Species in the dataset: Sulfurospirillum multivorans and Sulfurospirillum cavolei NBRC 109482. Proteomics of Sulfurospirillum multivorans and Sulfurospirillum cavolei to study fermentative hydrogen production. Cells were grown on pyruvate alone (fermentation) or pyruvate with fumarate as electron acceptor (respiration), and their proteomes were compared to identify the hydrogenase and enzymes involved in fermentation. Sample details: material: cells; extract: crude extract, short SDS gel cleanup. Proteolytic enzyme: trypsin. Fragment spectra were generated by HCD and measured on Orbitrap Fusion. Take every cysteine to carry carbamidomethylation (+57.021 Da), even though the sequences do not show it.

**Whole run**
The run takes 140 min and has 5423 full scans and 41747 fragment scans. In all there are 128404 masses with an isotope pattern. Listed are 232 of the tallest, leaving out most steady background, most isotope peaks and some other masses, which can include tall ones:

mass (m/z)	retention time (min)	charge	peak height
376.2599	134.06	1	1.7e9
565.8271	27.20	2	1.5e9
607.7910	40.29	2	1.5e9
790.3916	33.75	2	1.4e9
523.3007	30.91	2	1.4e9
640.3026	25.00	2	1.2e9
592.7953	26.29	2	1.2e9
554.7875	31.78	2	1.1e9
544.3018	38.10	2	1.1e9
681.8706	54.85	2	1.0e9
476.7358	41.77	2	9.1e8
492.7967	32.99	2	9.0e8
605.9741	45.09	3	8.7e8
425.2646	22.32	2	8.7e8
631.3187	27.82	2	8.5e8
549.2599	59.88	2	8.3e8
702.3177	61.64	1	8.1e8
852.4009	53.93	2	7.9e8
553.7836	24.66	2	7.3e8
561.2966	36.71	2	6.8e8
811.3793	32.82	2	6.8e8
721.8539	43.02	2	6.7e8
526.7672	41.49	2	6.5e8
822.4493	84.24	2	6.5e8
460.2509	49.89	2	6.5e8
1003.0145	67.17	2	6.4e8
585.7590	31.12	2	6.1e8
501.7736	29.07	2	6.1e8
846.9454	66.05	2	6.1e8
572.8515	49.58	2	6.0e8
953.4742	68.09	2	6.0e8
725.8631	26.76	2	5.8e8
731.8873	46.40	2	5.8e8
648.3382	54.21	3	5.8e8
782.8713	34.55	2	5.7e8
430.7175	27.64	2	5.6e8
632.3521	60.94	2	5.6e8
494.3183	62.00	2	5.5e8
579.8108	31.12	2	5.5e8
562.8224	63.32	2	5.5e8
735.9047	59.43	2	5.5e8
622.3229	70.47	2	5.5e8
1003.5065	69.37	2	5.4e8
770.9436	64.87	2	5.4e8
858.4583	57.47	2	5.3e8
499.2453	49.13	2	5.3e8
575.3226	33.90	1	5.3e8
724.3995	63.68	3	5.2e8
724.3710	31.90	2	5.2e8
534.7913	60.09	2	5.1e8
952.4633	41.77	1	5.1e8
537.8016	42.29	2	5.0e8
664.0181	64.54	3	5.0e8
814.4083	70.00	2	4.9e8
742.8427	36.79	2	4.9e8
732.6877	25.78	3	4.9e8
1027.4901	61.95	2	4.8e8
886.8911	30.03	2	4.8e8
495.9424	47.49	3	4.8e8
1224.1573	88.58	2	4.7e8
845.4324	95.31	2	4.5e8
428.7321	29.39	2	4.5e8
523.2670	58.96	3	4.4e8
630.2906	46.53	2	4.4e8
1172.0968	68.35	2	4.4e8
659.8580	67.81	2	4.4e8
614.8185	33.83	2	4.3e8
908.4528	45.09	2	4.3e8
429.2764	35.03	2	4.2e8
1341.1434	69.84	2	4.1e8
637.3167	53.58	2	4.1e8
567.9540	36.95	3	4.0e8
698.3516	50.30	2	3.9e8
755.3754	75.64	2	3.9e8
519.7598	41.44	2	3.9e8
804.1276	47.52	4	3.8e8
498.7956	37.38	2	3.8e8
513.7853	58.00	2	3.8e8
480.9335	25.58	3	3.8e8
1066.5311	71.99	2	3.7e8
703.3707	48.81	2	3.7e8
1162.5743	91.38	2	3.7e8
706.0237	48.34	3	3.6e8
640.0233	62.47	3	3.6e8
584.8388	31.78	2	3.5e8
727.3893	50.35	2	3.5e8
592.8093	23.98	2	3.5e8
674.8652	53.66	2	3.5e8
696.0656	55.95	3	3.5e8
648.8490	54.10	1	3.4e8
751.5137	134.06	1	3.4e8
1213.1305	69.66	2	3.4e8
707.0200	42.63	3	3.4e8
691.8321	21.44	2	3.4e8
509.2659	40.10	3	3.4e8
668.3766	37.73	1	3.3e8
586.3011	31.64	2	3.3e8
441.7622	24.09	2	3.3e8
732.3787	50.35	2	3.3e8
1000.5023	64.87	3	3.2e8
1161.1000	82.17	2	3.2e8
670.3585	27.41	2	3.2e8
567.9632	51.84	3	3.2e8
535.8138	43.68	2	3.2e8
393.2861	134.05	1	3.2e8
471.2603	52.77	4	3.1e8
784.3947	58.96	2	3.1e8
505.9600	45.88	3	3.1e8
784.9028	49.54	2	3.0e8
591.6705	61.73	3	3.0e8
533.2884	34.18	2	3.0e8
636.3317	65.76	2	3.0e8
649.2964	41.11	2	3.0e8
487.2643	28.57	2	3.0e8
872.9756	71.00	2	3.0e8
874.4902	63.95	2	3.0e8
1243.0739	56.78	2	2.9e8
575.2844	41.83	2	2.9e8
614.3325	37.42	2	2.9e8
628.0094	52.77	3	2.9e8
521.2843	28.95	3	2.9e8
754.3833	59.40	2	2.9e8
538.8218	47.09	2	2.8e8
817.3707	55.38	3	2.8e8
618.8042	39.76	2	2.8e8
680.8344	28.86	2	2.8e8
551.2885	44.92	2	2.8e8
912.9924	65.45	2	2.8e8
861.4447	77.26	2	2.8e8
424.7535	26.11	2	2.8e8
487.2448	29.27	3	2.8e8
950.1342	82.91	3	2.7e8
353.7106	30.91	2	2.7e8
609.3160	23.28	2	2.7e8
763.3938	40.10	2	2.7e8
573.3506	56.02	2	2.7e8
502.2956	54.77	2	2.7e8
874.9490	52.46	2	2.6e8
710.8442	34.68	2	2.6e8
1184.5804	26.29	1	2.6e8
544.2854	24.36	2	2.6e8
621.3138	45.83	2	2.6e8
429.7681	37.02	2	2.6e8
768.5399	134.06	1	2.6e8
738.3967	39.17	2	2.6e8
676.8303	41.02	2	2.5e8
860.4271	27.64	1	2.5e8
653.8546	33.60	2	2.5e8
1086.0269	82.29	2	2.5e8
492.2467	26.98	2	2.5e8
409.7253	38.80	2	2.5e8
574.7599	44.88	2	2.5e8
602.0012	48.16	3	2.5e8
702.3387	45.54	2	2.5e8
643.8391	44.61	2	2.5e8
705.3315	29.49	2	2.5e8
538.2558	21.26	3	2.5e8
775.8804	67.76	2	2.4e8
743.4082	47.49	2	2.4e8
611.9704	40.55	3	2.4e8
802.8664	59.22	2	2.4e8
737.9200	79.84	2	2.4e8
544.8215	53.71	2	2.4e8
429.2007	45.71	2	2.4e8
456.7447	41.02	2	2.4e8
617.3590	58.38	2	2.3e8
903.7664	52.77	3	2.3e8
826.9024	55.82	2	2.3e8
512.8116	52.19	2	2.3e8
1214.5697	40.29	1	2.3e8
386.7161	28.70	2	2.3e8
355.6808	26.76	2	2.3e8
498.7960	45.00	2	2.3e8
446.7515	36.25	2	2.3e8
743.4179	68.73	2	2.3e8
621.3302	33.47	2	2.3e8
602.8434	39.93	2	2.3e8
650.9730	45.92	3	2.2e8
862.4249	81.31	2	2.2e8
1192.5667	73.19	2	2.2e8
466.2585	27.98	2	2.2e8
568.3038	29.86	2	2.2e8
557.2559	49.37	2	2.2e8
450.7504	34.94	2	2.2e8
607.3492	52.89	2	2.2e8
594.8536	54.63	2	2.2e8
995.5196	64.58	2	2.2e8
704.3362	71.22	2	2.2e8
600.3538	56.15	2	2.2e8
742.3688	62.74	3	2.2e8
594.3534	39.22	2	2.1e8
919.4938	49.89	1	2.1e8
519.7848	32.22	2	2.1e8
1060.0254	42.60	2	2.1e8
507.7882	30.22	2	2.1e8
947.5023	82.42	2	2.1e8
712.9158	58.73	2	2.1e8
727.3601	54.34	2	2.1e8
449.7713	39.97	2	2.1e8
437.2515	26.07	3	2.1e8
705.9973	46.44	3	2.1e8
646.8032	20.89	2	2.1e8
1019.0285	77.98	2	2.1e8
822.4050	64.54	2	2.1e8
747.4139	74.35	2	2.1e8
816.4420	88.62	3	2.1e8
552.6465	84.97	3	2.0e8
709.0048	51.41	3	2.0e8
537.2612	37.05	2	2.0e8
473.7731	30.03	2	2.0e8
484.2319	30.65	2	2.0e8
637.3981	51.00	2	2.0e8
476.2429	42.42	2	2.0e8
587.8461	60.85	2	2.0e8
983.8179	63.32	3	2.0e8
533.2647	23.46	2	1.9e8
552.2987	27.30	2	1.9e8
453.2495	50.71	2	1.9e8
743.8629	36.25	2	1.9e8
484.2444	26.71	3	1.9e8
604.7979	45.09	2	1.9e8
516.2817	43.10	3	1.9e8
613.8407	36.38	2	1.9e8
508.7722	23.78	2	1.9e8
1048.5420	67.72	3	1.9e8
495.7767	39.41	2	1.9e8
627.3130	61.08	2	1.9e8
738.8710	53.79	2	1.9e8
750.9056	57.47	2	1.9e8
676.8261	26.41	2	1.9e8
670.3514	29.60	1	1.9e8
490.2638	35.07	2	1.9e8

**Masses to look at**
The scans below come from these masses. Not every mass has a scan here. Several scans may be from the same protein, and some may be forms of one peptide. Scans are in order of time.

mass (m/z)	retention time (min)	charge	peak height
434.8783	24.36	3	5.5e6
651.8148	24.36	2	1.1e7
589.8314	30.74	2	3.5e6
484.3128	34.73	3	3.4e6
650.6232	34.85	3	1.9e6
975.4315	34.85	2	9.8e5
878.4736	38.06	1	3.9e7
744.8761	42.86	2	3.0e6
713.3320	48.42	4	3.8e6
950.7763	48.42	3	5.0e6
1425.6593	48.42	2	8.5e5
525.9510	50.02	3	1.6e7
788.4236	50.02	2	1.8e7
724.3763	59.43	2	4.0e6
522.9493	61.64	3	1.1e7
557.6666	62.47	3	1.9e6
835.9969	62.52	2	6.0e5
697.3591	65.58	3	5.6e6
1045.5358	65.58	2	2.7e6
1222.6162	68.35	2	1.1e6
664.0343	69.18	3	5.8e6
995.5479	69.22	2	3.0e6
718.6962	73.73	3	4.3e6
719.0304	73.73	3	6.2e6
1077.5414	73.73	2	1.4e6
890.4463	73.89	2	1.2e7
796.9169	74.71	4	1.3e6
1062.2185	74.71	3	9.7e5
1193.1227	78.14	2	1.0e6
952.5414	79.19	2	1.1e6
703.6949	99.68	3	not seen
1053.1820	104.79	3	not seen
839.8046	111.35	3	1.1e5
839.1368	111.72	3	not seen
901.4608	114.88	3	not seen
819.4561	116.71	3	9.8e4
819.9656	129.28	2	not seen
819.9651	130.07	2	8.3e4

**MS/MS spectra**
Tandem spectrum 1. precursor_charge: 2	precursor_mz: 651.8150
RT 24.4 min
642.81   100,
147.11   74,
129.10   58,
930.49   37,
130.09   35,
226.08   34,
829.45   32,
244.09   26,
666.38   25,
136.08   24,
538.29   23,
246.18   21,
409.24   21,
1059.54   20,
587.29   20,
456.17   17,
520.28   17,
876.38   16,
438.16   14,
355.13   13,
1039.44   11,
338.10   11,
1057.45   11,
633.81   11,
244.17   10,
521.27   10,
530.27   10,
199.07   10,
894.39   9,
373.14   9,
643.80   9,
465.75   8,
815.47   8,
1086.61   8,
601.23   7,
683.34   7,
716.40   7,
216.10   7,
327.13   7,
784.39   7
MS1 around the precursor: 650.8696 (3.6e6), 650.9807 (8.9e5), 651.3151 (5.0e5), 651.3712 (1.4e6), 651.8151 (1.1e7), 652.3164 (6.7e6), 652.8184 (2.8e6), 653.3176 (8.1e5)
Call: ENETYKEYVK (secure)
From: Response regulator receiver (SMUL_2404, A0AA86E0E5)
Identified fragments: 129.10 [y1-H2O], 130.09 [y1-NH3], 136.08 [Y immonium], 147.11 [y1], 216.10 [a2], 226.08 [b2-H2O], 244.09 [b2], 246.18 [y2], 355.13 [b3-H2O], 373.14 [b3], 409.24 [y3], 456.17 [b4-H2O], 465.75 [y7^2], 520.28 [y4-H2O], 521.27 [y4-NH3], 530.27 [y8^2], 538.29 [y4], 587.29 [y9^2], 642.81 [p-H2O^2], 666.38 [y5], 829.45 [y6], 876.38 [b7-H2O], 894.39 [b7], 930.49 [y7], 1039.44 [b8-H2O], 1057.45 [b8], 1059.54 [y8]

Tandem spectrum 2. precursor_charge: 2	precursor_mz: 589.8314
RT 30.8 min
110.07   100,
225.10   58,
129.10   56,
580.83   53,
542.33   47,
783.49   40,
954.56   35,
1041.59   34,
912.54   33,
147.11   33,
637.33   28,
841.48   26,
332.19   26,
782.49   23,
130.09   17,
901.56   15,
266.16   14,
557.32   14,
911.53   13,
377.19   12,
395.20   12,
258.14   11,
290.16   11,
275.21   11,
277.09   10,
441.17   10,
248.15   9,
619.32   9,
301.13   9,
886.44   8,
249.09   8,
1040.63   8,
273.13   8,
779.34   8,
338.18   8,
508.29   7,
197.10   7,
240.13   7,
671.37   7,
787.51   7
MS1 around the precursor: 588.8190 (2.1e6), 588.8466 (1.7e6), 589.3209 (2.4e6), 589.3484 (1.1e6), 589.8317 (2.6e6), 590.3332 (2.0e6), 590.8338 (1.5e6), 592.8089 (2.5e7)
Call: HSLGLEPIGQK (secure)
From: phosphoglycolate phosphatase (gph1, A0AA86DZE0)
Identified fragments: 110.07 [H immonium], 129.10 [y1-H2O], 130.09 [y1-NH3], 147.11 [y1], 197.10 [a2], 225.10 [b2], 258.14 [y2-NH3], 332.19 [y3], 338.18 [b3], 377.19 [b4-H2O], 395.20 [b4], 508.29 [b5], 542.33 [y5], 580.83 [p-H2O^2], 619.32 [b6-H2O], 637.33 [b6], 671.37 [y6], 841.48 [y8], 954.56 [y9], 1041.59 [y10]

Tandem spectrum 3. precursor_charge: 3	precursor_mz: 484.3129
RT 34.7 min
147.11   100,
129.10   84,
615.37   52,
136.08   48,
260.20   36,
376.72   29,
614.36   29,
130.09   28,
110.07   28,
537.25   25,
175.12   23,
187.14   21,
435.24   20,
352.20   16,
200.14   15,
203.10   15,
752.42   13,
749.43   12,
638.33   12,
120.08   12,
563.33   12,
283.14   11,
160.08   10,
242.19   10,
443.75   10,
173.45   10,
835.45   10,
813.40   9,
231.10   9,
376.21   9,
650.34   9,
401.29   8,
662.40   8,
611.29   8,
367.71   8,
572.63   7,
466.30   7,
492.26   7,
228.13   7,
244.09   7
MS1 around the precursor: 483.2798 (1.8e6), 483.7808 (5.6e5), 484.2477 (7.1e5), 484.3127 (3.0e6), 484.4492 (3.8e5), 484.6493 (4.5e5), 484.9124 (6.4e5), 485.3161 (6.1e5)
Call: unidentified

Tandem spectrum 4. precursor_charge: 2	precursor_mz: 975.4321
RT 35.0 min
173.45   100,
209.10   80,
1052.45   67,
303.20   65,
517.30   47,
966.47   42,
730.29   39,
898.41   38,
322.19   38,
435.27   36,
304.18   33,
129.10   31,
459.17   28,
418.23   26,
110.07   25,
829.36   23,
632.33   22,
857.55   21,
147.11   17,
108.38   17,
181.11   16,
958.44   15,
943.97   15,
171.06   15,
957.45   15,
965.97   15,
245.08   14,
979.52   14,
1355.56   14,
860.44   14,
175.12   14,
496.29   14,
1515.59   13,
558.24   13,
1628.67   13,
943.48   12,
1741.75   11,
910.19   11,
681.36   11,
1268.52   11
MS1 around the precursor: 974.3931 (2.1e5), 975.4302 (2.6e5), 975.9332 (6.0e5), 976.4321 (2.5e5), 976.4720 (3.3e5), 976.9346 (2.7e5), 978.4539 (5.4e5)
Call: HAIICSTDPNEESDFSK (probable)
From: Response regulator receiver (SMUL_2404, A0AA86E0E5)
Identified fragments: 110.07 [H immonium], 129.10 [y1-H2O], 147.11 [y1], 181.11 [a2], 209.10 [b2], 304.18 [b3-H2O], 322.19 [b3], 435.27 [b4], 898.41 [b8], 1052.45 [y9], 1268.52 [y11], 1355.56 [y12], 1515.59 [y13], 1628.67 [y14], 1741.75 [y15]

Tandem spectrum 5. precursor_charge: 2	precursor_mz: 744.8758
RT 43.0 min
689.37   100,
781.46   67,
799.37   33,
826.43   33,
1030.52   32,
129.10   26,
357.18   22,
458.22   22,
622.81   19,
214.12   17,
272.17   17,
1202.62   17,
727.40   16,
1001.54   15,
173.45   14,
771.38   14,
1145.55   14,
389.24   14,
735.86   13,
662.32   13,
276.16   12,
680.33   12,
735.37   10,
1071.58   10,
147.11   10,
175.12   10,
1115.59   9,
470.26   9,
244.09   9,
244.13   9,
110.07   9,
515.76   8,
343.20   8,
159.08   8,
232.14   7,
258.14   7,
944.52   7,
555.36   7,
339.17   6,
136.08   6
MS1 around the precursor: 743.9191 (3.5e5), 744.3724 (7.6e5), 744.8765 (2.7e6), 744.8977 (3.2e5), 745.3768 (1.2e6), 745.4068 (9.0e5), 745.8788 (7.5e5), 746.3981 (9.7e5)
Call: SAQSNGYPEIAVPR (secure)
From: Bifunctional protein Aas (SMUL_2340, A0AA86E397)
Identified fragments: 136.08 [Y immonium], 159.08 [b2], 175.12 [y1], 272.17 [y2], 555.36 [y5], 735.86 [p-H2O^2], 781.46 [y7], 944.52 [y8], 1001.54 [y9], 1115.59 [y10], 1202.62 [y11]
Apparently also in the isolation window: KDVDGFHPFNVGR, charge 2, m/z 744.37; its peaks: 232.14 [y2], 244.13 [b2], 343.20 [b3], 458.22 [b4], 662.32 [b6], 689.37 [y6], 799.37 [b7], 826.43 [y7], 1030.52 [y9], 1145.55 [y10]

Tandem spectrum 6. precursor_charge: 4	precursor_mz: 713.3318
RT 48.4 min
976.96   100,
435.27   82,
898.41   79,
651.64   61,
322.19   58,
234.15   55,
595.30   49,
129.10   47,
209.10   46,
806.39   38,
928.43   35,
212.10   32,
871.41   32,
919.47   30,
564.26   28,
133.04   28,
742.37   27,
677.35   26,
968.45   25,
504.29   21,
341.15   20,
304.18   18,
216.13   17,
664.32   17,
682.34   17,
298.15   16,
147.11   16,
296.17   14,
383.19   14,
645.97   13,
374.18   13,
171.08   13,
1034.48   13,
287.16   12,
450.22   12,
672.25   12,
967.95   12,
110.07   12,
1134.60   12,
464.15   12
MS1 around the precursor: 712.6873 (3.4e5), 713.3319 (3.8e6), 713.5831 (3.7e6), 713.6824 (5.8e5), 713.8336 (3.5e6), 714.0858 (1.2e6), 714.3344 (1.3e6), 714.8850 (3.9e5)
Against scan 4, this peptide measures about 900.45 Da heavier. Shared peaks include scan 4's b2, b3, b4, b8 and y1.
Call: HAIICSTDPNEESDFSKIEINTDSK (secure)
From: Response regulator receiver (SMUL_2404, A0AA86E0E5)
Identified fragments: 110.07 [H immonium], 129.10 [y1-H2O], 133.04 [C(cam) immonium], 147.11 [y1], 209.10 [b2], 212.10 [int. PN], 216.13 [y2-H2O], 234.15 [y2], 298.15 [b5^2], 304.18 [b3-H2O], 322.19 [b3], 341.15 [int. PNE], 383.19 [b7-H2O^2], 435.27 [b4], 450.22 [y4], 464.15 [int. CSTD], 564.26 [y5], 595.30 [b5], 651.64 [y17^3], 664.32 [b6-H2O], 672.25 [int. PNEESD], 677.35 [y6], 682.34 [b6], 742.37 [y13^2], 806.39 [y7], 871.41 [y15^2], 898.41 [b8], 919.47 [y8], 928.43 [y16^2], 967.95 [y17-H2O^2], 968.45 [y17-NH3^2], 976.96 [y17^2], 1034.48 [y18^2], 1134.60 [y10]

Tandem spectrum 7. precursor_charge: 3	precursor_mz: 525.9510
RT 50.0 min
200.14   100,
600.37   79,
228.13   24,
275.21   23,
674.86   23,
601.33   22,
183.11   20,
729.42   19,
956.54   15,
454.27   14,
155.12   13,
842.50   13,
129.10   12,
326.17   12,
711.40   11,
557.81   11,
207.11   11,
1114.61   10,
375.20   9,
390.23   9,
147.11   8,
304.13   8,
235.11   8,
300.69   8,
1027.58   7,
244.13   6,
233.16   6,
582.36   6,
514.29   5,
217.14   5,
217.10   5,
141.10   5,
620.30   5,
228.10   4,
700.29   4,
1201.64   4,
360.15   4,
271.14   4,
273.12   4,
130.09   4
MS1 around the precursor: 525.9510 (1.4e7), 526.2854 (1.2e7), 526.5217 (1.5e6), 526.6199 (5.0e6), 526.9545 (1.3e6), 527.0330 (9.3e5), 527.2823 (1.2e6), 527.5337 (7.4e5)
Call: NLFSSANLEPLDKK (secure)
From: Response regulator receiver (SMUL_2404, A0AA86E0E5)
Identified fragments: 129.10 [y1-H2O], 130.09 [y1-NH3], 147.11 [y1], 200.14 [a2], 207.11 [int. FS-CO], 217.10 [int. FS-H2O], 228.13 [b2], 235.11 [int. FS], 244.13 [int. DK], 273.12 [int. SAN], 275.21 [y2], 300.69 [y5^2], 326.17 [int. PLD], 360.15 [int. SSAN], 375.20 [b3], 390.23 [y3], 454.27 [int. PLDK], 514.29 [y9^2], 557.81 [y10^2], 582.36 [y5-H2O], 600.37 [y5], 601.33 [y11^2], 620.30 [b6], 674.86 [y12^2], 711.40 [y6-H2O], 729.42 [y6], 842.50 [y7], 956.54 [y8], 1027.58 [y9], 1114.61 [y10], 1201.64 [y11]

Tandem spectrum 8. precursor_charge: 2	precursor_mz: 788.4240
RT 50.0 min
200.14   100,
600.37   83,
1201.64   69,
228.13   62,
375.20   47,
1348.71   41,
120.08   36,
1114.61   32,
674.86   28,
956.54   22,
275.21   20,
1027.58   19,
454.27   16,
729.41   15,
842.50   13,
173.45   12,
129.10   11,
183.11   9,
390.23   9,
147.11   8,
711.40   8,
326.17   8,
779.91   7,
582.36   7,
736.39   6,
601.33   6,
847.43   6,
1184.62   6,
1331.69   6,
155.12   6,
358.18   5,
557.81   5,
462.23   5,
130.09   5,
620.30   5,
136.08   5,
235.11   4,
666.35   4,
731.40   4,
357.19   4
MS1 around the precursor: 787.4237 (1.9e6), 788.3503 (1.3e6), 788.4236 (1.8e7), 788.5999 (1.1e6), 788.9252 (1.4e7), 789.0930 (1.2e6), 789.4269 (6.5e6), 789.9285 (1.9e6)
Same neutral mass as scan 7, in a different charge state and at about the same time. The peaks in common include scan 7's y7, y8, y9, y10, y10^2, y11, y11^2 and y12^2.
Call: NLFSSANLEPLDKK (secure)
From: Response regulator receiver (SMUL_2404, A0AA86E0E5)
Identified fragments: 120.08 [F immonium], 129.10 [y1-H2O], 130.09 [y1-NH3], 147.11 [y1], 200.14 [a2], 228.13 [b2], 235.11 [int. FS], 275.21 [y2], 326.17 [int. PLD], 357.19 [b3-H2O], 358.18 [b3-NH3], 375.20 [b3], 390.23 [y3], 454.27 [int. PLDK], 462.23 [b4], 557.81 [y10^2], 582.36 [y5-H2O], 600.37 [y5], 601.33 [y11^2], 620.30 [b6], 666.35 [y12-NH3^2], 674.86 [y12^2], 711.40 [y6-H2O], 729.41 [y6], 731.40 [y13^2], 779.91 [p-NH3^2], 842.50 [y7], 847.43 [b8], 956.54 [y8], 1027.58 [y9], 1114.61 [y10], 1184.62 [y11-NH3], 1201.64 [y11], 1331.69 [y12-NH3], 1348.71 [y12]

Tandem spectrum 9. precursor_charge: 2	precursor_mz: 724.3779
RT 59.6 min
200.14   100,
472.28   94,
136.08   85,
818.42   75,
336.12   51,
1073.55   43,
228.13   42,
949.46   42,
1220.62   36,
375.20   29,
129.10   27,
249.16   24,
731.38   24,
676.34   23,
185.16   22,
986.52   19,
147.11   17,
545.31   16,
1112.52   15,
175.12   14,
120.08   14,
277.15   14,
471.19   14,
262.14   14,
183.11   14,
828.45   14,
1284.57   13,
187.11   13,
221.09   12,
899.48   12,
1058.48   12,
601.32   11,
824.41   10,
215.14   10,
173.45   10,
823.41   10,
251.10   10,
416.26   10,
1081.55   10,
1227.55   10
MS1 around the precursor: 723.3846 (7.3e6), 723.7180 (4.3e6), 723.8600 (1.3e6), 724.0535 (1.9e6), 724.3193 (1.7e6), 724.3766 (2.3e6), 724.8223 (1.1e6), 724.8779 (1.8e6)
Compared with scan 7, the neutral mass is about 128.09 Da lighter. Shared peaks include scan 7's b2, b3 and y1. Shifted by that mass: that scan's y3 to 262.14 (y2 here), y5 to 472.28 (y4 here), y6 to 601.32 (y5 here), y8 to 828.45 (y7 here), y9 to 899.48 (y8 here).
Call: NLFSSANLEPLDK (secure)
From: Response regulator receiver (SMUL_2404, A0AA86E0E5)
Identified fragments: 120.08 [F immonium], 129.10 [y1-H2O], 147.11 [y1], 200.14 [a2], 228.13 [b2], 262.14 [y2], 375.20 [b3], 472.28 [y4], 601.32 [y5], 828.45 [y7], 899.48 [y8], 986.52 [y9], 1073.55 [y10], 1220.62 [y11]

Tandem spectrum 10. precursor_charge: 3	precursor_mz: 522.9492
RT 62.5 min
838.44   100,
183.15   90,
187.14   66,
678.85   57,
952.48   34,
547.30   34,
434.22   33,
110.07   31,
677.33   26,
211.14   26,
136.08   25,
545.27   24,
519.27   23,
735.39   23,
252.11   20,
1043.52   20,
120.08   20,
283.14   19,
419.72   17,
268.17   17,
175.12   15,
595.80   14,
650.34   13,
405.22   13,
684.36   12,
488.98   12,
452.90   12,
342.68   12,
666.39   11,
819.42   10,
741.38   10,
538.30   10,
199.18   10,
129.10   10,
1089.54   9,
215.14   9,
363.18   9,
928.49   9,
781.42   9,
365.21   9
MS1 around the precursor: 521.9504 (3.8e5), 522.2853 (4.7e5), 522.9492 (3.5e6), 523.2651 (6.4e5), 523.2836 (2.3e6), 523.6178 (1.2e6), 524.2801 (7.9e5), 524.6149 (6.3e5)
Call: unassigned

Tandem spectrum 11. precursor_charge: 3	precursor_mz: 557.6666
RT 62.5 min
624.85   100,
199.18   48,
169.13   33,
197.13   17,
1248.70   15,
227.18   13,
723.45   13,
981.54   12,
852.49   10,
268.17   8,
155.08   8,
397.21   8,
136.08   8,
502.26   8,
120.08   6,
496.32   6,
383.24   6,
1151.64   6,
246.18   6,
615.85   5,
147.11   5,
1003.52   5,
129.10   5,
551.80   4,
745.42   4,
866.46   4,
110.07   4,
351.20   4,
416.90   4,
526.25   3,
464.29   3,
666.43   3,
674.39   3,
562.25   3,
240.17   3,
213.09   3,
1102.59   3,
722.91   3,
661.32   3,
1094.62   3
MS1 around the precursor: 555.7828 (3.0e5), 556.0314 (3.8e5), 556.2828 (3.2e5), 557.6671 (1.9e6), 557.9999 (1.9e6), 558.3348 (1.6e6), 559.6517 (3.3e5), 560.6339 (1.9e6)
Call: LIPVPGIEEGGILHVK (secure)
From: Bifunctional protein Aas (SMUL_2340, A0AA86E397)
Identified fragments: 110.07 [H immonium], 129.10 [y1-H2O], 147.11 [y1], 155.08 [int. PG], 169.13 [int. PV-CO], 197.13 [int. PV], 199.18 [a2], 227.18 [b2], 246.18 [y2], 268.17 [int. PGI], 351.20 [int. PVPG], 383.24 [y3], 397.21 [int. PGIE], 464.29 [int. PVPGI], 496.32 [y4], 526.25 [int. PGIEE], 615.85 [y12-H2O^2], 624.85 [y12^2], 666.43 [y6], 674.39 [y13^2], 722.91 [y14^2], 723.45 [y7], 852.49 [y8], 981.54 [y9], 1094.62 [y10], 1151.64 [y11], 1248.70 [y12]

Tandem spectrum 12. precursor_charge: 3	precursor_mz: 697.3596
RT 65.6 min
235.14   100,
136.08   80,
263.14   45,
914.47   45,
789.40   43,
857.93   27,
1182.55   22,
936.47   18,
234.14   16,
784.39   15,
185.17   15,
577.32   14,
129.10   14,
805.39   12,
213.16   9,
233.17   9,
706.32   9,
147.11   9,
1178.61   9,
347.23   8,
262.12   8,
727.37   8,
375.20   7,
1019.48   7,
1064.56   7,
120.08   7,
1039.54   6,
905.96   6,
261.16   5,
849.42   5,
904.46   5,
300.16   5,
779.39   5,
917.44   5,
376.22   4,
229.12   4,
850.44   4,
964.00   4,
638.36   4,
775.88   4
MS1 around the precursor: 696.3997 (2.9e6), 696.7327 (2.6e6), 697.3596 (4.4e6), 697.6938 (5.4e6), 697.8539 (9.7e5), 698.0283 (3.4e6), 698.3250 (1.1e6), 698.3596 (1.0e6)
Call: YVIFNFQNKFPDTELSK (secure)
From: Response regulator receiver (SMUL_2404, A0AA86E0E5)
Identified fragments: 120.08 [F immonium], 129.10 [y1-H2O], 136.08 [Y immonium], 147.11 [y1], 233.17 [int. IF-CO], 234.14 [y2], 235.14 [a2], 261.16 [int. IF], 262.12 [int. FN], 263.14 [b2], 347.23 [y3], 375.20 [int. IFN], 376.22 [b3], 577.32 [y5], 727.37 [y12^2], 775.88 [y13-NH3^2], 789.40 [y7], 849.42 [y14-NH3^2], 857.93 [y14^2], 905.96 [y15-NH3^2], 914.47 [y15^2], 936.47 [y8], 964.00 [y16^2], 1064.56 [y9], 1178.61 [y10]
Apparently also in the isolation window: IVYDVVDVMEGR, charge 2, m/z 697.85; its peaks: 213.16 [b2], 706.32 [y6], 805.39 [y7], 904.46 [y8], 1019.48 [y9], 1182.55 [y10]

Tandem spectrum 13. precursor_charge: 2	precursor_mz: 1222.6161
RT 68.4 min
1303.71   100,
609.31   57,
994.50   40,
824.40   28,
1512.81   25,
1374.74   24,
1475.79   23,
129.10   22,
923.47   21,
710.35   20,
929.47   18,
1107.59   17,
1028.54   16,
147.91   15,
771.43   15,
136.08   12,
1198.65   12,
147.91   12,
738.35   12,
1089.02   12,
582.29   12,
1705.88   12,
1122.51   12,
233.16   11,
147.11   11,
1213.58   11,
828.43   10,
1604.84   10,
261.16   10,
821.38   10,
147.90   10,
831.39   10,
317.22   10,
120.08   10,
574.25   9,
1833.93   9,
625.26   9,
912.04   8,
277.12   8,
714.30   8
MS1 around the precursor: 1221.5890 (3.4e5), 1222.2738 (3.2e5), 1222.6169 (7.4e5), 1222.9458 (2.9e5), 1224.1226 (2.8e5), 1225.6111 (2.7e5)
Call: IFEGYGATETAPVIAVNTPMAYK with an M+1 precursor (secure)
From: Bifunctional protein Aas (SMUL_2340, A0AA86E397)
Identified fragments: 120.08 [F immonium], 129.10 [y1-H2O], 136.08 [Y immonium], 147.11 [y1], 233.16 [a2], 261.16 [b2], 277.12 [int. FE], 609.31 [y5], 710.35 [y6], 738.35 [b7], 821.38 [b8-H2O], 824.40 [y7], 923.47 [y8], 994.50 [y9], 1107.59 [y10], 1122.51 [b11-H2O], 1303.71 [y12], 1374.74 [y13], 1475.79 [y14], 1604.84 [y15], 1705.88 [y16], 1833.93 [y18]

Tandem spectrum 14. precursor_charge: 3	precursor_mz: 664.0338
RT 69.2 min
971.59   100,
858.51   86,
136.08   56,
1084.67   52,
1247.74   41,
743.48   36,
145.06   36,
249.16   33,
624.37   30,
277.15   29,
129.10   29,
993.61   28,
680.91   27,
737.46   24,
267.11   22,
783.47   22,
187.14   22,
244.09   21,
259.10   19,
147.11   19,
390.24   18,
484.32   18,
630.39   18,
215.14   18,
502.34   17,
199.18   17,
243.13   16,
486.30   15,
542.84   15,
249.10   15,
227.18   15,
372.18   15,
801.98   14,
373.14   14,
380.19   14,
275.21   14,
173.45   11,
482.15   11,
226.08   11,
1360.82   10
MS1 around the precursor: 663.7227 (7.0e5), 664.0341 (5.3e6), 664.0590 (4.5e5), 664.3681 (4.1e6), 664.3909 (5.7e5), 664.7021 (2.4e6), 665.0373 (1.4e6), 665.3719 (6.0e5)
Call: SGNEELLYIIDLQNLKK (secure)
From: Response regulator receiver (SMUL_2404, A0AA86E0E5)
Identified fragments: 129.10 [y1-H2O], 136.08 [Y immonium], 145.06 [b2], 147.11 [y1], 199.18 [int. LL-CO], 215.14 [int. EL-CO], 226.08 [int. NE-H2O], 227.18 [int. LL], 243.13 [int. EL], 244.09 [int. NE], 249.16 [int. LY-CO], 259.10 [b3], 275.21 [y2], 277.15 [int. LY], 372.18 [int. EEL], 373.14 [int. NEE], 390.24 [int. LLY], 484.32 [y4-H2O], 486.30 [y8^2], 502.34 [y4], 542.84 [y9^2], 624.37 [y10^2], 630.39 [y5], 680.91 [y11^2], 737.46 [y12^2], 743.48 [y6], 801.98 [y13^2], 858.51 [y7], 971.59 [y8], 1084.67 [y9], 1247.74 [y10], 1360.82 [y11]

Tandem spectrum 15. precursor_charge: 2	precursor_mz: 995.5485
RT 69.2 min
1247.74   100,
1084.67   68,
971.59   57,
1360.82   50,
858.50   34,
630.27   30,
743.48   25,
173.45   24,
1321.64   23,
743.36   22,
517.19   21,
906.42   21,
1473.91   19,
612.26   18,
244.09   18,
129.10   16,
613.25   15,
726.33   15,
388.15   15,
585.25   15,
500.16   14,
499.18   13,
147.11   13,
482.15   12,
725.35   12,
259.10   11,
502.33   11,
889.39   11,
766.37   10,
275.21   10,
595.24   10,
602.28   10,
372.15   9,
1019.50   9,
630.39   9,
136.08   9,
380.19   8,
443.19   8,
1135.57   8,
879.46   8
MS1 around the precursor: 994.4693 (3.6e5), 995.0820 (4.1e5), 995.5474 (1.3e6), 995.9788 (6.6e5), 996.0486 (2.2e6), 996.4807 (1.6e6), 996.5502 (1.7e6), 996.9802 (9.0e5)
The same neutral mass as scan 14, in a different charge state and at about the same time. Recurring here: that scan's y4, y5, y6, y7, y8, y9, y10 and y11.
Call: SGNEELLYIIDLQNLKK (secure)
From: Response regulator receiver (SMUL_2404, A0AA86E0E5)
Identified fragments: 129.10 [y1-H2O], 136.08 [Y immonium], 147.11 [y1], 259.10 [b3], 275.21 [y2], 388.15 [b4], 499.18 [b5-H2O], 500.16 [b5-NH3], 502.33 [y4], 517.19 [b5], 602.28 [a6], 612.26 [b6-H2O], 613.25 [b6-NH3], 630.27 [b6], 630.39 [y5], 725.35 [b7-H2O], 726.33 [b7-NH3], 743.36 [b7], 743.48 [y6], 858.50 [y7], 889.39 [b8-NH3], 906.42 [b8], 971.59 [y8], 1019.50 [b9], 1084.67 [y9], 1247.74 [y10], 1360.82 [y11], 1473.91 [y12]
Apparently also in the isolation window: DQQANIDANAALFNSAEAK, charge 2, m/z 995.98; its peaks: 244.09 [b2], 372.15 [b3], 443.19 [b4], 766.37 [y7], 879.46 [y8], 1135.57 [y11], 1321.64 [y13]

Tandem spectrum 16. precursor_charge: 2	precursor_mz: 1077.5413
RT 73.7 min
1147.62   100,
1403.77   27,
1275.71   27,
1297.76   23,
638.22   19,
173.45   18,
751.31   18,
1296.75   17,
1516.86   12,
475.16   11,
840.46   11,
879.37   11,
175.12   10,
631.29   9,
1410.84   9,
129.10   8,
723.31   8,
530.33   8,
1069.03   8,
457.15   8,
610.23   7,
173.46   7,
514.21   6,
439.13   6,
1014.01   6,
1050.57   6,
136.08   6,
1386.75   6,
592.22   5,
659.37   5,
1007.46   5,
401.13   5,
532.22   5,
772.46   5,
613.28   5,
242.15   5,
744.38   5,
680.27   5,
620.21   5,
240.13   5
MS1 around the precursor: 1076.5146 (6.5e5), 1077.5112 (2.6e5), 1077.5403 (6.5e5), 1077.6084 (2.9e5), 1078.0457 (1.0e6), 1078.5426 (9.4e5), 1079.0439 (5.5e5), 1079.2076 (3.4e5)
Call: AGACDYIQKPFMIEELIR (secure)
From: Response regulator receiver (SMUL_2404, A0AA86E0E5)
Identified fragments: 136.08 [Y immonium], 175.12 [y1], 242.15 [int. IQ], 439.13 [int. CDY], 457.15 [b5-H2O], 475.16 [b5], 530.33 [y4], 610.23 [a6], 620.21 [b6-H2O], 638.22 [b6], 659.37 [y5], 723.31 [a7], 751.31 [b7], 772.46 [y6], 840.46 [y13^2], 879.37 [b8], 1007.46 [b9], 1050.57 [y8], 1069.03 [p-NH3^2], 1147.62 [y9], 1275.71 [y10], 1386.75 [y11-NH3], 1403.77 [y11], 1516.86 [y12]
Apparently also in the isolation window: ESDSIVIIPNDKLLAIVDAK, charge 2, m/z 1077.11; its peaks: 532.22 [b5], 631.29 [b6], 744.38 [b7], 1296.75 [y12]

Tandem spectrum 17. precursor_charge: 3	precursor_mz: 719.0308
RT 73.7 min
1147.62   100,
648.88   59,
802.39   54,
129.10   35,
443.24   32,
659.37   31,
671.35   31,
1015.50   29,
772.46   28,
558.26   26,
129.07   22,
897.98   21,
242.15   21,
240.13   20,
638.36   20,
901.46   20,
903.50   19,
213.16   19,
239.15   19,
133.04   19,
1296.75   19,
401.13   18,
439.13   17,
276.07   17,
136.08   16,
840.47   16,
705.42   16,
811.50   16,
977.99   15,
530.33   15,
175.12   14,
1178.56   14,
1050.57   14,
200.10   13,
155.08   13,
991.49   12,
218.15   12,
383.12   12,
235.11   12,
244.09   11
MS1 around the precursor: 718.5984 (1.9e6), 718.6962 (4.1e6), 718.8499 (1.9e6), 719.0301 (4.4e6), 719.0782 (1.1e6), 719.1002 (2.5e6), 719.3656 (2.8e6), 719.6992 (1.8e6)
Call: AGACDYIQKPFMIEELIR with an M+1 precursor (secure)
From: Response regulator receiver (SMUL_2404, A0AA86E0E5)
Identified fragments: 129.07 [b2], 133.04 [C(cam) immonium], 136.08 [Y immonium], 175.12 [y1], 200.10 [b3], 439.13 [int. CDY], 530.33 [y4], 638.36 [y10^2], 659.37 [y5], 772.46 [y6], 840.47 [y13^2], 897.98 [y14^2], 903.50 [y7], 977.99 [y15^2], 1050.57 [y8], 1147.62 [y9]

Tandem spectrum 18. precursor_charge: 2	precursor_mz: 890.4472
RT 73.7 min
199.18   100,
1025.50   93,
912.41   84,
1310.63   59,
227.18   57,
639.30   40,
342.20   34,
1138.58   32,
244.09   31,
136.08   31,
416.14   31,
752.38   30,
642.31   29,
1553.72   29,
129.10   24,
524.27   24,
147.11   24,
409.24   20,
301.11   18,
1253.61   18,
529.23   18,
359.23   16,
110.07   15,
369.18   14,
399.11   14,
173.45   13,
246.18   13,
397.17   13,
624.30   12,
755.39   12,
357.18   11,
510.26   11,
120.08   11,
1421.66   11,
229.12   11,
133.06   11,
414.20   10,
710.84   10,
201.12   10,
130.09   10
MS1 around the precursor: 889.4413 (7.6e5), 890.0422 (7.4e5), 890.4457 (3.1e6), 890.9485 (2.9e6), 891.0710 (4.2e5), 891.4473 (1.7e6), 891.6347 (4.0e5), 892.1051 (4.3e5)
Call: ILDQGDILCIDDYVK (secure)
From: Response regulator receiver (SMUL_2404, A0AA86E0E5)
Identified fragments: 129.10 [y1-H2O], 130.09 [y1-NH3], 136.08 [Y immonium], 147.11 [y1], 199.18 [a2], 201.12 [int. LD-CO], 227.18 [b2], 229.12 [int. LD], 244.09 [int. DQ], 246.18 [y2], 301.11 [int. DQG], 342.20 [b3], 357.18 [int. LDQ], 409.24 [y3], 414.20 [int. LDQG], 416.14 [int. DQGD], 510.26 [b5-NH3], 524.27 [y4], 624.30 [b6-H2O], 639.30 [y5], 642.31 [b6], 710.84 [y12-H2O^2], 752.38 [y6], 755.39 [b7], 912.41 [y7], 1025.50 [y8], 1138.58 [y9], 1253.61 [y10], 1310.63 [y11], 1421.66 [y12-NH3], 1553.72 [y13]

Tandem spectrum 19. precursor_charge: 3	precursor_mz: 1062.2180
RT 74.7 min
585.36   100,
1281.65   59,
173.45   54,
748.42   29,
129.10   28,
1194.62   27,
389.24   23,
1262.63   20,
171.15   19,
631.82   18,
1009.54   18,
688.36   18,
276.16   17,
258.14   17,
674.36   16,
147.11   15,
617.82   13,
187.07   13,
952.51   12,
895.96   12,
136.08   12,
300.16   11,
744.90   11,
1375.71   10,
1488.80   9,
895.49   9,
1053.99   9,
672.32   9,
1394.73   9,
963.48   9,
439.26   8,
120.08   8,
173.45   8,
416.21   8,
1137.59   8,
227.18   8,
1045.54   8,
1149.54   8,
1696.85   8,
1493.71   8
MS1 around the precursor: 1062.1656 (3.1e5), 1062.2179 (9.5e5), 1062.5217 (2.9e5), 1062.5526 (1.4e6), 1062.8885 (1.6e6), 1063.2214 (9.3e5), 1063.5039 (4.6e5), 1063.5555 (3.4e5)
Call: DALKDEKYDAILLSTNISGQNFYPVIEK (secure)
From: Response regulator receiver (SMUL_2404, A0AA86E0E5)
Identified fragments: 120.08 [F immonium], 129.10 [y1-H2O], 136.08 [Y immonium], 147.11 [y1], 187.07 [b2], 227.18 [int. IL], 258.14 [y2-H2O], 276.16 [y2], 300.16 [b3], 389.24 [y3], 416.21 [int. LSTN], 439.26 [int. PVIE], 585.36 [y5], 631.82 [b11^2], 672.32 [b6], 688.36 [b12^2], 744.90 [b13^2], 748.42 [y6], 895.49 [y7], 895.96 [b16^2], 952.51 [b17^2], 963.48 [b8], 1009.54 [y8], 1137.59 [y9], 1149.54 [b10], 1194.62 [y10], 1262.63 [b11], 1281.65 [y11], 1375.71 [b12], 1394.73 [y12], 1488.80 [b13], 1696.85 [y15]

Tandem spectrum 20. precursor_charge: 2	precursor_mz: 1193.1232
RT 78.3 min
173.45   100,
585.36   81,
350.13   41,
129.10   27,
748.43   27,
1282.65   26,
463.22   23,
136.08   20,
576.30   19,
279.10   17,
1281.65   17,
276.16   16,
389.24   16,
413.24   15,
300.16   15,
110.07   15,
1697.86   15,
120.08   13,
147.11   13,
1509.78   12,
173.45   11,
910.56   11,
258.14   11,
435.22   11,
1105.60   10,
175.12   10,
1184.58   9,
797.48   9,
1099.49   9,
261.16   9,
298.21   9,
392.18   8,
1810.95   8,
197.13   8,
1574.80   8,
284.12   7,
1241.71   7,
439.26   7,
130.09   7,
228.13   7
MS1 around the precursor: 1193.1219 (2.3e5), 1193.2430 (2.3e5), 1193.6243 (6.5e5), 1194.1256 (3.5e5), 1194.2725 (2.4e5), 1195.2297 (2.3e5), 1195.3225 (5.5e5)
Compared with scan 19, this peptide measures about 799.40 Da lighter. The peaks in common include that scan's y1, y2, y3, y5, y6 and y11. Shifted by that mass: scan 19's b10 to 350.13 (b3 here), b11 to 463.22 (b4 here), b12 to 576.30 (b5 here).
Call: YDAILLSTNISGQNFYPVIEK (secure)
From: Response regulator receiver (SMUL_2404, A0AA86E0E5)
Identified fragments: 120.08 [F immonium], 129.10 [y1-H2O], 130.09 [y1-NH3], 136.08 [Y immonium], 147.11 [y1], 197.13 [int. PV], 228.13 [int. NI], 258.14 [y2-H2O], 276.16 [y2], 279.10 [b2], 298.21 [int. AIL], 300.16 [int. DAI], 350.13 [b3], 389.24 [y3], 413.24 [int. DAIL], 435.22 [a4], 439.26 [int. PVIE], 463.22 [b4], 576.30 [b5], 585.36 [y5], 748.43 [y6], 1281.65 [y11], 1282.65 [y11 M+1]

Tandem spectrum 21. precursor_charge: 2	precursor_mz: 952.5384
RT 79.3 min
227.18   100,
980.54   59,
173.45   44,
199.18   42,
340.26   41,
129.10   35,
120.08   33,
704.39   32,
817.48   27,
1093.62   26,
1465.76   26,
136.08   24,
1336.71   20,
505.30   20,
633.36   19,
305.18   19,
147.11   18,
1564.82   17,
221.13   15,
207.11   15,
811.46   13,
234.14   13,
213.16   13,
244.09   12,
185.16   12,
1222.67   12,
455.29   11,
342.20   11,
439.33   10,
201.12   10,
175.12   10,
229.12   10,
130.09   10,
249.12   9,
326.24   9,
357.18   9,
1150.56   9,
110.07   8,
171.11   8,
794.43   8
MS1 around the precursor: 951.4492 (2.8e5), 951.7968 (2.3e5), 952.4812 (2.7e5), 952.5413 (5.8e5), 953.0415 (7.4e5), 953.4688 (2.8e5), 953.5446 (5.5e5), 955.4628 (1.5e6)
Call: ILIVENEIYLAQSIASK (secure)
From: Response regulator receiver (SMUL_2404, A0AA86E0E5)
Identified fragments: 129.10 [y1-H2O], 130.09 [y1-NH3], 136.08 [Y immonium], 147.11 [y1], 185.16 [int. IV-CO], 199.18 [a2], 201.12 [int. SI], 213.16 [int. IV], 227.18 [b2], 229.12 [int. VE], 234.14 [y2], 244.09 [int. EN], 305.18 [y3], 326.24 [int. LIV], 340.26 [b3], 342.20 [int. IVE], 357.18 [int. NEI], 439.33 [b4], 455.29 [int. LIVE], 505.30 [y5], 633.36 [y6], 704.39 [y7], 794.43 [b7-NH3], 811.46 [b7], 817.48 [y8], 980.54 [y9], 1093.62 [y10], 1222.67 [y11], 1336.71 [y12], 1465.76 [y13], 1564.82 [y14]

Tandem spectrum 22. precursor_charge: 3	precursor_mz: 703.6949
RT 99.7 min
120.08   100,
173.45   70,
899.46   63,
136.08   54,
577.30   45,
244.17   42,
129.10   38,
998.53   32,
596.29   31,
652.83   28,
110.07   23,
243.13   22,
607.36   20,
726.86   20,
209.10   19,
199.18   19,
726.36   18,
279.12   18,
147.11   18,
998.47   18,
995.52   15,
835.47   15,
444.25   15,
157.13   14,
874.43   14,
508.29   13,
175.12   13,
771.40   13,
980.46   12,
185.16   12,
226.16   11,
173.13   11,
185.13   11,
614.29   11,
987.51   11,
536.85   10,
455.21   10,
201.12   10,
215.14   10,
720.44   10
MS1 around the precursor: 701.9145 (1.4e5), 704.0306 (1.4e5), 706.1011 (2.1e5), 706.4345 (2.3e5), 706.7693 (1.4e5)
Call: MGILDYFSAIVGANNVAEPK (probable)
From: phosphoglycolate phosphatase (gph1, A0AA86DZE0)
Identified fragments: 120.08 [F immonium], 129.10 [y1-H2O], 136.08 [Y immonium], 147.11 [y1], 226.16 [y2-H2O], 244.17 [y2], 444.25 [y4], 771.40 [y7], 899.46 [y9], 980.46 [b9-H2O], 998.47 [b9], 998.53 [y10]

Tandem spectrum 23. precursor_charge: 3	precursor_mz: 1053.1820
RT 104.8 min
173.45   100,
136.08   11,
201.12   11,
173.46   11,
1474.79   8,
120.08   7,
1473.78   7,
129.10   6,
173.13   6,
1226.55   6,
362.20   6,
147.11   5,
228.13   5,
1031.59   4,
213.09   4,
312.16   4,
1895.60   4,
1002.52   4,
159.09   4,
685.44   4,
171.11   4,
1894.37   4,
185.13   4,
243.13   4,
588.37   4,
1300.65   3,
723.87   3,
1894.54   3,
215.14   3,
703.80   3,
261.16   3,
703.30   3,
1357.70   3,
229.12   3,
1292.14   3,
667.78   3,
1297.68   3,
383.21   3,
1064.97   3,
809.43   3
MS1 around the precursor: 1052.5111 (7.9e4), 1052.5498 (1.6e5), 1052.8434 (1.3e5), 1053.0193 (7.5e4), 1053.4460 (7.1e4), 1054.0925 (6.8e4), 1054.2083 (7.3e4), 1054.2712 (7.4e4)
Call: EHYM(+15.99)QNSPSMIALYPDVMAMLQLLSQK with an M+3 precursor (uncertain); or EHYMQNSPSM(+15.99)IALYPDVMAMLQLLSQK with an M+3 precursor (outside chance); or EH(+15.99)YMQNSPSMIALYPDVMAMLQLLSQK with an M+3 precursor (outside chance)
From: phosphoglycolate phosphatase (gph1, A0AA86DZE0)
Identified fragments, taking the likeliest candidate: 129.10 [y1-H2O], 136.08 [Y immonium], 147.11 [y1], 362.20 [y3], 588.37 [y5], 667.78 [b11^2], 703.30 [b12^2], 703.80 [b12^2 M+1], 1031.59 [y9], 1473.78 [y13], 1474.79 [y13 M+1]

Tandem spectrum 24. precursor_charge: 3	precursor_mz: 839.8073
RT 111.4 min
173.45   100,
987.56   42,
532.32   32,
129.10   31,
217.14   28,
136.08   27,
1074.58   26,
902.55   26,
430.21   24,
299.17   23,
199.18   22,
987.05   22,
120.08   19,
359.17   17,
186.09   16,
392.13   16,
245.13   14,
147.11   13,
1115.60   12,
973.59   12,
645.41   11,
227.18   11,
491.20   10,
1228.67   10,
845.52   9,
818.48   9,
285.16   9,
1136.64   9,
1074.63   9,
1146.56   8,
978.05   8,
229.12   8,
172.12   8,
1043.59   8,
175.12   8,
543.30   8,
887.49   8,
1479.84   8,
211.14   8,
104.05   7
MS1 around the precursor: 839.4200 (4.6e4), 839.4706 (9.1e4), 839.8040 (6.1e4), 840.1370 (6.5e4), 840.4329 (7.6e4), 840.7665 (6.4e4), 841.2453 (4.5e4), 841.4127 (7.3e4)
Call: MLNALPIFHSFGLTAGSLLPIFR with an M+2 precursor (secure)
From: Bifunctional protein Aas (SMUL_2340, A0AA86E397)
Identified fragments: 104.05 [M immonium], 120.08 [F immonium], 175.12 [y1], 217.14 [a2], 245.13 [b2], 299.17 [int. LNA], 359.17 [b3], 430.21 [b4], 532.32 [y4], 543.30 [b5], 645.41 [y5], 845.52 [y7], 902.55 [y8], 973.59 [y9], 978.05 [y18-H2O^2], 987.05 [y18^2], 987.56 [y18^2 M+1], 1043.59 [y19^2], 1074.63 [y10]

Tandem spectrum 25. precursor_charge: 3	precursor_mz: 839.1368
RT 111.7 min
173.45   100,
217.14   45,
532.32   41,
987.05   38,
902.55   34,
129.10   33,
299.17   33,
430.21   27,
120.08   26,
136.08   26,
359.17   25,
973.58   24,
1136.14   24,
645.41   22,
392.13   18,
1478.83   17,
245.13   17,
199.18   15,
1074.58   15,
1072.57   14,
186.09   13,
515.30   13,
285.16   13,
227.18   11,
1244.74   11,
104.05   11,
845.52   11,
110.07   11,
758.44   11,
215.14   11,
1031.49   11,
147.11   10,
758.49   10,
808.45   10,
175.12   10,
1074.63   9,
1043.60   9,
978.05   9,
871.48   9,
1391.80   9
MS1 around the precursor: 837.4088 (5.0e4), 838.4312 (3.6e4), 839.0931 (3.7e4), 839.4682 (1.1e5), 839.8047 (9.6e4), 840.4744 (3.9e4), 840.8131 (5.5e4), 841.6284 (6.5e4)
Call: MLNALPIFHSFGLTAGSLLPIFR (secure)
From: Bifunctional protein Aas (SMUL_2340, A0AA86E397)
Identified fragments: 104.05 [M immonium], 110.07 [H immonium], 120.08 [F immonium], 175.12 [y1], 186.09 [int. NA], 199.18 [int. LL-CO], 215.14 [int. LT], 217.14 [a2], 227.18 [int. LL], 245.13 [b2], 299.17 [int. LNA], 359.17 [b3], 430.21 [b4], 515.30 [y4-NH3], 532.32 [y4], 645.41 [y5], 758.49 [y6], 808.45 [y15^2], 845.52 [y7], 902.55 [y8], 973.58 [y9], 978.05 [y18-H2O^2], 987.05 [y18^2], 1043.60 [y19^2], 1074.63 [y10], 1136.14 [y21^2], 1244.74 [y12], 1391.80 [y13], 1478.83 [y14]

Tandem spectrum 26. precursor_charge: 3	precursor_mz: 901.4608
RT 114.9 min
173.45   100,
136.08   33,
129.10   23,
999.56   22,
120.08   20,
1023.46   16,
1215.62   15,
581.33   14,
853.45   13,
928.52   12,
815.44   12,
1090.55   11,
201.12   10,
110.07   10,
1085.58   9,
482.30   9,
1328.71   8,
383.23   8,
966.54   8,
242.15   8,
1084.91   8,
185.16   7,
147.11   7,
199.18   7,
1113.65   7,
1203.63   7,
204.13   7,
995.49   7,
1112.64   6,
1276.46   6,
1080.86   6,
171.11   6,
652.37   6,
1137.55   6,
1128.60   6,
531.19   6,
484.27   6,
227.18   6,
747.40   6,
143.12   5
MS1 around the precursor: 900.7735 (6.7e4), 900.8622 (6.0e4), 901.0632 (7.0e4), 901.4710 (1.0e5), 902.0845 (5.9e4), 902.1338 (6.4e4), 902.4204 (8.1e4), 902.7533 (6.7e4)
Call: not identified
Several fragments fit a peptide of similar m/z: QMYDGDMYGSGAVLSEAYIAYTIGK, charge 3, m/z 901.75; its peaks: 147.11 [y1], 204.13 [y2], 581.33 [y5], 652.37 [y6], 928.52 [y8], 999.56 [y9], 1128.60 [y10], 1215.62 [y11], 1276.46 [b12], 1328.71 [y12]

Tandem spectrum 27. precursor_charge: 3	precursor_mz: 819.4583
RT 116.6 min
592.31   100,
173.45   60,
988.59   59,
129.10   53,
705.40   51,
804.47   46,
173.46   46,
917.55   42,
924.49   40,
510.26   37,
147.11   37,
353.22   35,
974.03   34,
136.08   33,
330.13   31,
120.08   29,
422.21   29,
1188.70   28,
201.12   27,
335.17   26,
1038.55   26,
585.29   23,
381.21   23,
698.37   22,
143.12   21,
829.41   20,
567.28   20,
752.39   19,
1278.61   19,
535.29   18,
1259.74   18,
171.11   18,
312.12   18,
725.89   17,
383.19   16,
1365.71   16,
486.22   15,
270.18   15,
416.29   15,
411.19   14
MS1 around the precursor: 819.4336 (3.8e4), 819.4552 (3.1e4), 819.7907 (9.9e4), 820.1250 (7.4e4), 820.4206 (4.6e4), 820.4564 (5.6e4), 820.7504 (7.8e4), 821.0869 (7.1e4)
Call: EEAVGVLMPTAVASLALVLGLSGMK (secure)
From: Bifunctional protein Aas (SMUL_2340, A0AA86E397)
Identified fragments: 129.10 [y1-H2O], 143.12 [int. AV-CO], 147.11 [y1], 171.11 [int. AV], 201.12 [int. SL], 270.18 [int. GVL], 312.12 [b3-H2O], 330.13 [b3], 335.17 [y3], 411.19 [b4-H2O], 422.21 [y4], 486.22 [b5], 535.29 [y5], 567.28 [b6-H2O], 585.29 [b6], 592.31 [y6], 698.37 [b7], 705.40 [y7], 804.47 [y8], 829.41 [b8], 917.55 [y9], 988.59 [y10], 1188.70 [y12], 1259.74 [y13]

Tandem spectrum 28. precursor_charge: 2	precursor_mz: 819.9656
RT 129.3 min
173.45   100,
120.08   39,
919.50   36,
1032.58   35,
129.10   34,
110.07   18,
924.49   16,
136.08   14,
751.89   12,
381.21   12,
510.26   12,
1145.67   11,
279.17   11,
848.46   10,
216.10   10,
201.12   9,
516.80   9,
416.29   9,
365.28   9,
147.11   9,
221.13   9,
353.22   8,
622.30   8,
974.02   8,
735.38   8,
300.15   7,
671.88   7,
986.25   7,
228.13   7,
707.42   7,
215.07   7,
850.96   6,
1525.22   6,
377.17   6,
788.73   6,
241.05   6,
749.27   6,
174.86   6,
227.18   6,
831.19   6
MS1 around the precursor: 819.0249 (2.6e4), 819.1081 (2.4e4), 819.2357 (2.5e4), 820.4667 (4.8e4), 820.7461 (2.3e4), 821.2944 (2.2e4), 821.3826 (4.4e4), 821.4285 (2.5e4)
Call: AGNIHELLALLNTFI (secure)
From: phosphoglycolate phosphatase (gph1, A0AA86DZE0)
Identified fragments: 110.07 [H immonium], 120.08 [F immonium], 279.17 [y2], 516.80 [b10^2], 622.30 [b6], 671.88 [b13-H2O^2], 735.38 [b7], 848.46 [b8], 919.50 [b9], 1032.58 [b10], 1145.67 [b11]

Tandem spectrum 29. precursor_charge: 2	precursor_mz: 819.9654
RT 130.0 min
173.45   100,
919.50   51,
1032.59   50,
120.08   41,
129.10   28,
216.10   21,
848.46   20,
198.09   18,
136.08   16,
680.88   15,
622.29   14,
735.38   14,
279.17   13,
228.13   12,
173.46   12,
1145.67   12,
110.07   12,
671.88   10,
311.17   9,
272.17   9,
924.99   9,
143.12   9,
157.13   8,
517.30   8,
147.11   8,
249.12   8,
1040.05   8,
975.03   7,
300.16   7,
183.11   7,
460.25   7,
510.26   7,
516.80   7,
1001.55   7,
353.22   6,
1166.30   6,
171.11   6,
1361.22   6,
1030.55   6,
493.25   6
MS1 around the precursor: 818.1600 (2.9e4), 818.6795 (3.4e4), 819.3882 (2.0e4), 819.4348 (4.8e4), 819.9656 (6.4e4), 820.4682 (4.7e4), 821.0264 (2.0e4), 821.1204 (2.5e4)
The same precursor as scan 28. The peaks in common include that scan's b6, b7, b8, b9, b10, b10^2, b11 and y2.
Call: AGNIHELLALLNTFI (secure)
From: phosphoglycolate phosphatase (gph1, A0AA86DZE0)
Identified fragments: 110.07 [H immonium], 120.08 [F immonium], 198.09 [int. NT-H2O], 216.10 [int. NT], 228.13 [int. NI], 249.12 [int. TF], 279.17 [y2], 460.25 [b9^2], 493.25 [b5], 516.80 [b10^2], 517.30 [b10^2 M+1], 622.29 [b6], 671.88 [b13-H2O^2], 680.88 [b13^2], 735.38 [b7], 848.46 [b8], 919.50 [b9], 1032.59 [b10], 1145.67 [b11]

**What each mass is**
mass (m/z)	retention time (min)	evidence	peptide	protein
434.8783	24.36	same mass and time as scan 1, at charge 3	ENETYKEYVK	Response regulator receiver (A0AA86E0E5)
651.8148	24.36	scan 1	ENETYKEYVK	Response regulator receiver (A0AA86E0E5)
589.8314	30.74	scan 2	HSLGLEPIGQK	gph1
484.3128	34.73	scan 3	unknown	-
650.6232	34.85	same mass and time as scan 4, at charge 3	HAIICSTDPNEESDFSK	Response regulator receiver (A0AA86E0E5)
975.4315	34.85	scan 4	HAIICSTDPNEESDFSK	Response regulator receiver (A0AA86E0E5)
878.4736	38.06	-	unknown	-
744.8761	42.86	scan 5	SAQSNGYPEIAVPR	Bifunctional protein Aas (A0AA86E397)
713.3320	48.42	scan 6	HAIICSTDPNEESDFSKIEINTDSK	Response regulator receiver (A0AA86E0E5)
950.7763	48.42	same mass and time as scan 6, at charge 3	HAIICSTDPNEESDFSKIEINTDSK	Response regulator receiver (A0AA86E0E5)
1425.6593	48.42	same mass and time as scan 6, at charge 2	HAIICSTDPNEESDFSKIEINTDSK	Response regulator receiver (A0AA86E0E5)
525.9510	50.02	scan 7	NLFSSANLEPLDKK	Response regulator receiver (A0AA86E0E5)
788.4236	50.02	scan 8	NLFSSANLEPLDKK	Response regulator receiver (A0AA86E0E5)
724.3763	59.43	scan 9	NLFSSANLEPLDK	Response regulator receiver (A0AA86E0E5)
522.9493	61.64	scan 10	unknown	-
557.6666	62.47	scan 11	LIPVPGIEEGGILHVK	Bifunctional protein Aas (A0AA86E397)
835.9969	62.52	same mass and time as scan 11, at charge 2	LIPVPGIEEGGILHVK	Bifunctional protein Aas (A0AA86E397)
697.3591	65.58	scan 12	YVIFNFQNKFPDTELSK	Response regulator receiver (A0AA86E0E5)
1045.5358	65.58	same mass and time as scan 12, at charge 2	YVIFNFQNKFPDTELSK	Response regulator receiver (A0AA86E0E5)
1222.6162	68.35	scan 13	IFEGYGATETAPVIAVNTPMAYK with an M+1 precursor	Bifunctional protein Aas (A0AA86E397)
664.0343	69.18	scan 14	SGNEELLYIIDLQNLKK	Response regulator receiver (A0AA86E0E5)
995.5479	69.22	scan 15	SGNEELLYIIDLQNLKK	Response regulator receiver (A0AA86E0E5)
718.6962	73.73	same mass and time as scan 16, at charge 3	AGACDYIQKPFMIEELIR	Response regulator receiver (A0AA86E0E5)
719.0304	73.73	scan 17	AGACDYIQKPFMIEELIR with an M+1 precursor	Response regulator receiver (A0AA86E0E5)
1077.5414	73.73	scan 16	AGACDYIQKPFMIEELIR	Response regulator receiver (A0AA86E0E5)
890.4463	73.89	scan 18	ILDQGDILCIDDYVK	Response regulator receiver (A0AA86E0E5)
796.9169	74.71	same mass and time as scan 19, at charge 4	DALKDEKYDAILLSTNISGQNFYPVIEK	Response regulator receiver (A0AA86E0E5)
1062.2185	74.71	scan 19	DALKDEKYDAILLSTNISGQNFYPVIEK	Response regulator receiver (A0AA86E0E5)
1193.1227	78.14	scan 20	YDAILLSTNISGQNFYPVIEK	Response regulator receiver (A0AA86E0E5)
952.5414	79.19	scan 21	ILIVENEIYLAQSIASK	Response regulator receiver (A0AA86E0E5)
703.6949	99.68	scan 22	MGILDYFSAIVGANNVAEPK	gph1
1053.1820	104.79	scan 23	EHYM(+15.99)QNSPSMIALYPDVMAMLQLLSQK with an M+3 precursor (site uncertain)	gph1
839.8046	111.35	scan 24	MLNALPIFHSFGLTAGSLLPIFR with an M+2 precursor	Bifunctional protein Aas (A0AA86E397)
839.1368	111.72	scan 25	MLNALPIFHSFGLTAGSLLPIFR	Bifunctional protein Aas (A0AA86E397)
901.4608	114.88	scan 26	unknown	-
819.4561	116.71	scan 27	EEAVGVLMPTAVASLALVLGLSGMK	Bifunctional protein Aas (A0AA86E397)
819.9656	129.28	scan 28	AGNIHELLALLNTFI	gph1
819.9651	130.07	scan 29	AGNIHELLALLNTFI	gph1

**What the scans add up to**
- Scans 1, 4, 6, 7, 8, 9, 12, 14, 15, 16, 17, 18, 19, 20 and 21: 12 peptides of Response regulator receiver (SMUL_2404, A0AA86E0E5). These scans cover residues 3-19, 35-62, 86-103, 117-140, 187-203 and 217-273 of its 295 residues.
- Scans 2, 22, 23, 28 and 29: 4 peptides of phosphoglycolate phosphatase (gph1, A0AA86DZE0). These scans cover residues 31-41, 74-100, 121-140 and 197-211 of its 211 residues.
- Scans 5, 11, 13, 24, 25 and 27: 5 peptides of Bifunctional protein Aas (SMUL_2340, A0AA86E397). These scans cover residues 255-279, 410-432, 508-530, 545-560 and 669-682 of its 711 residues.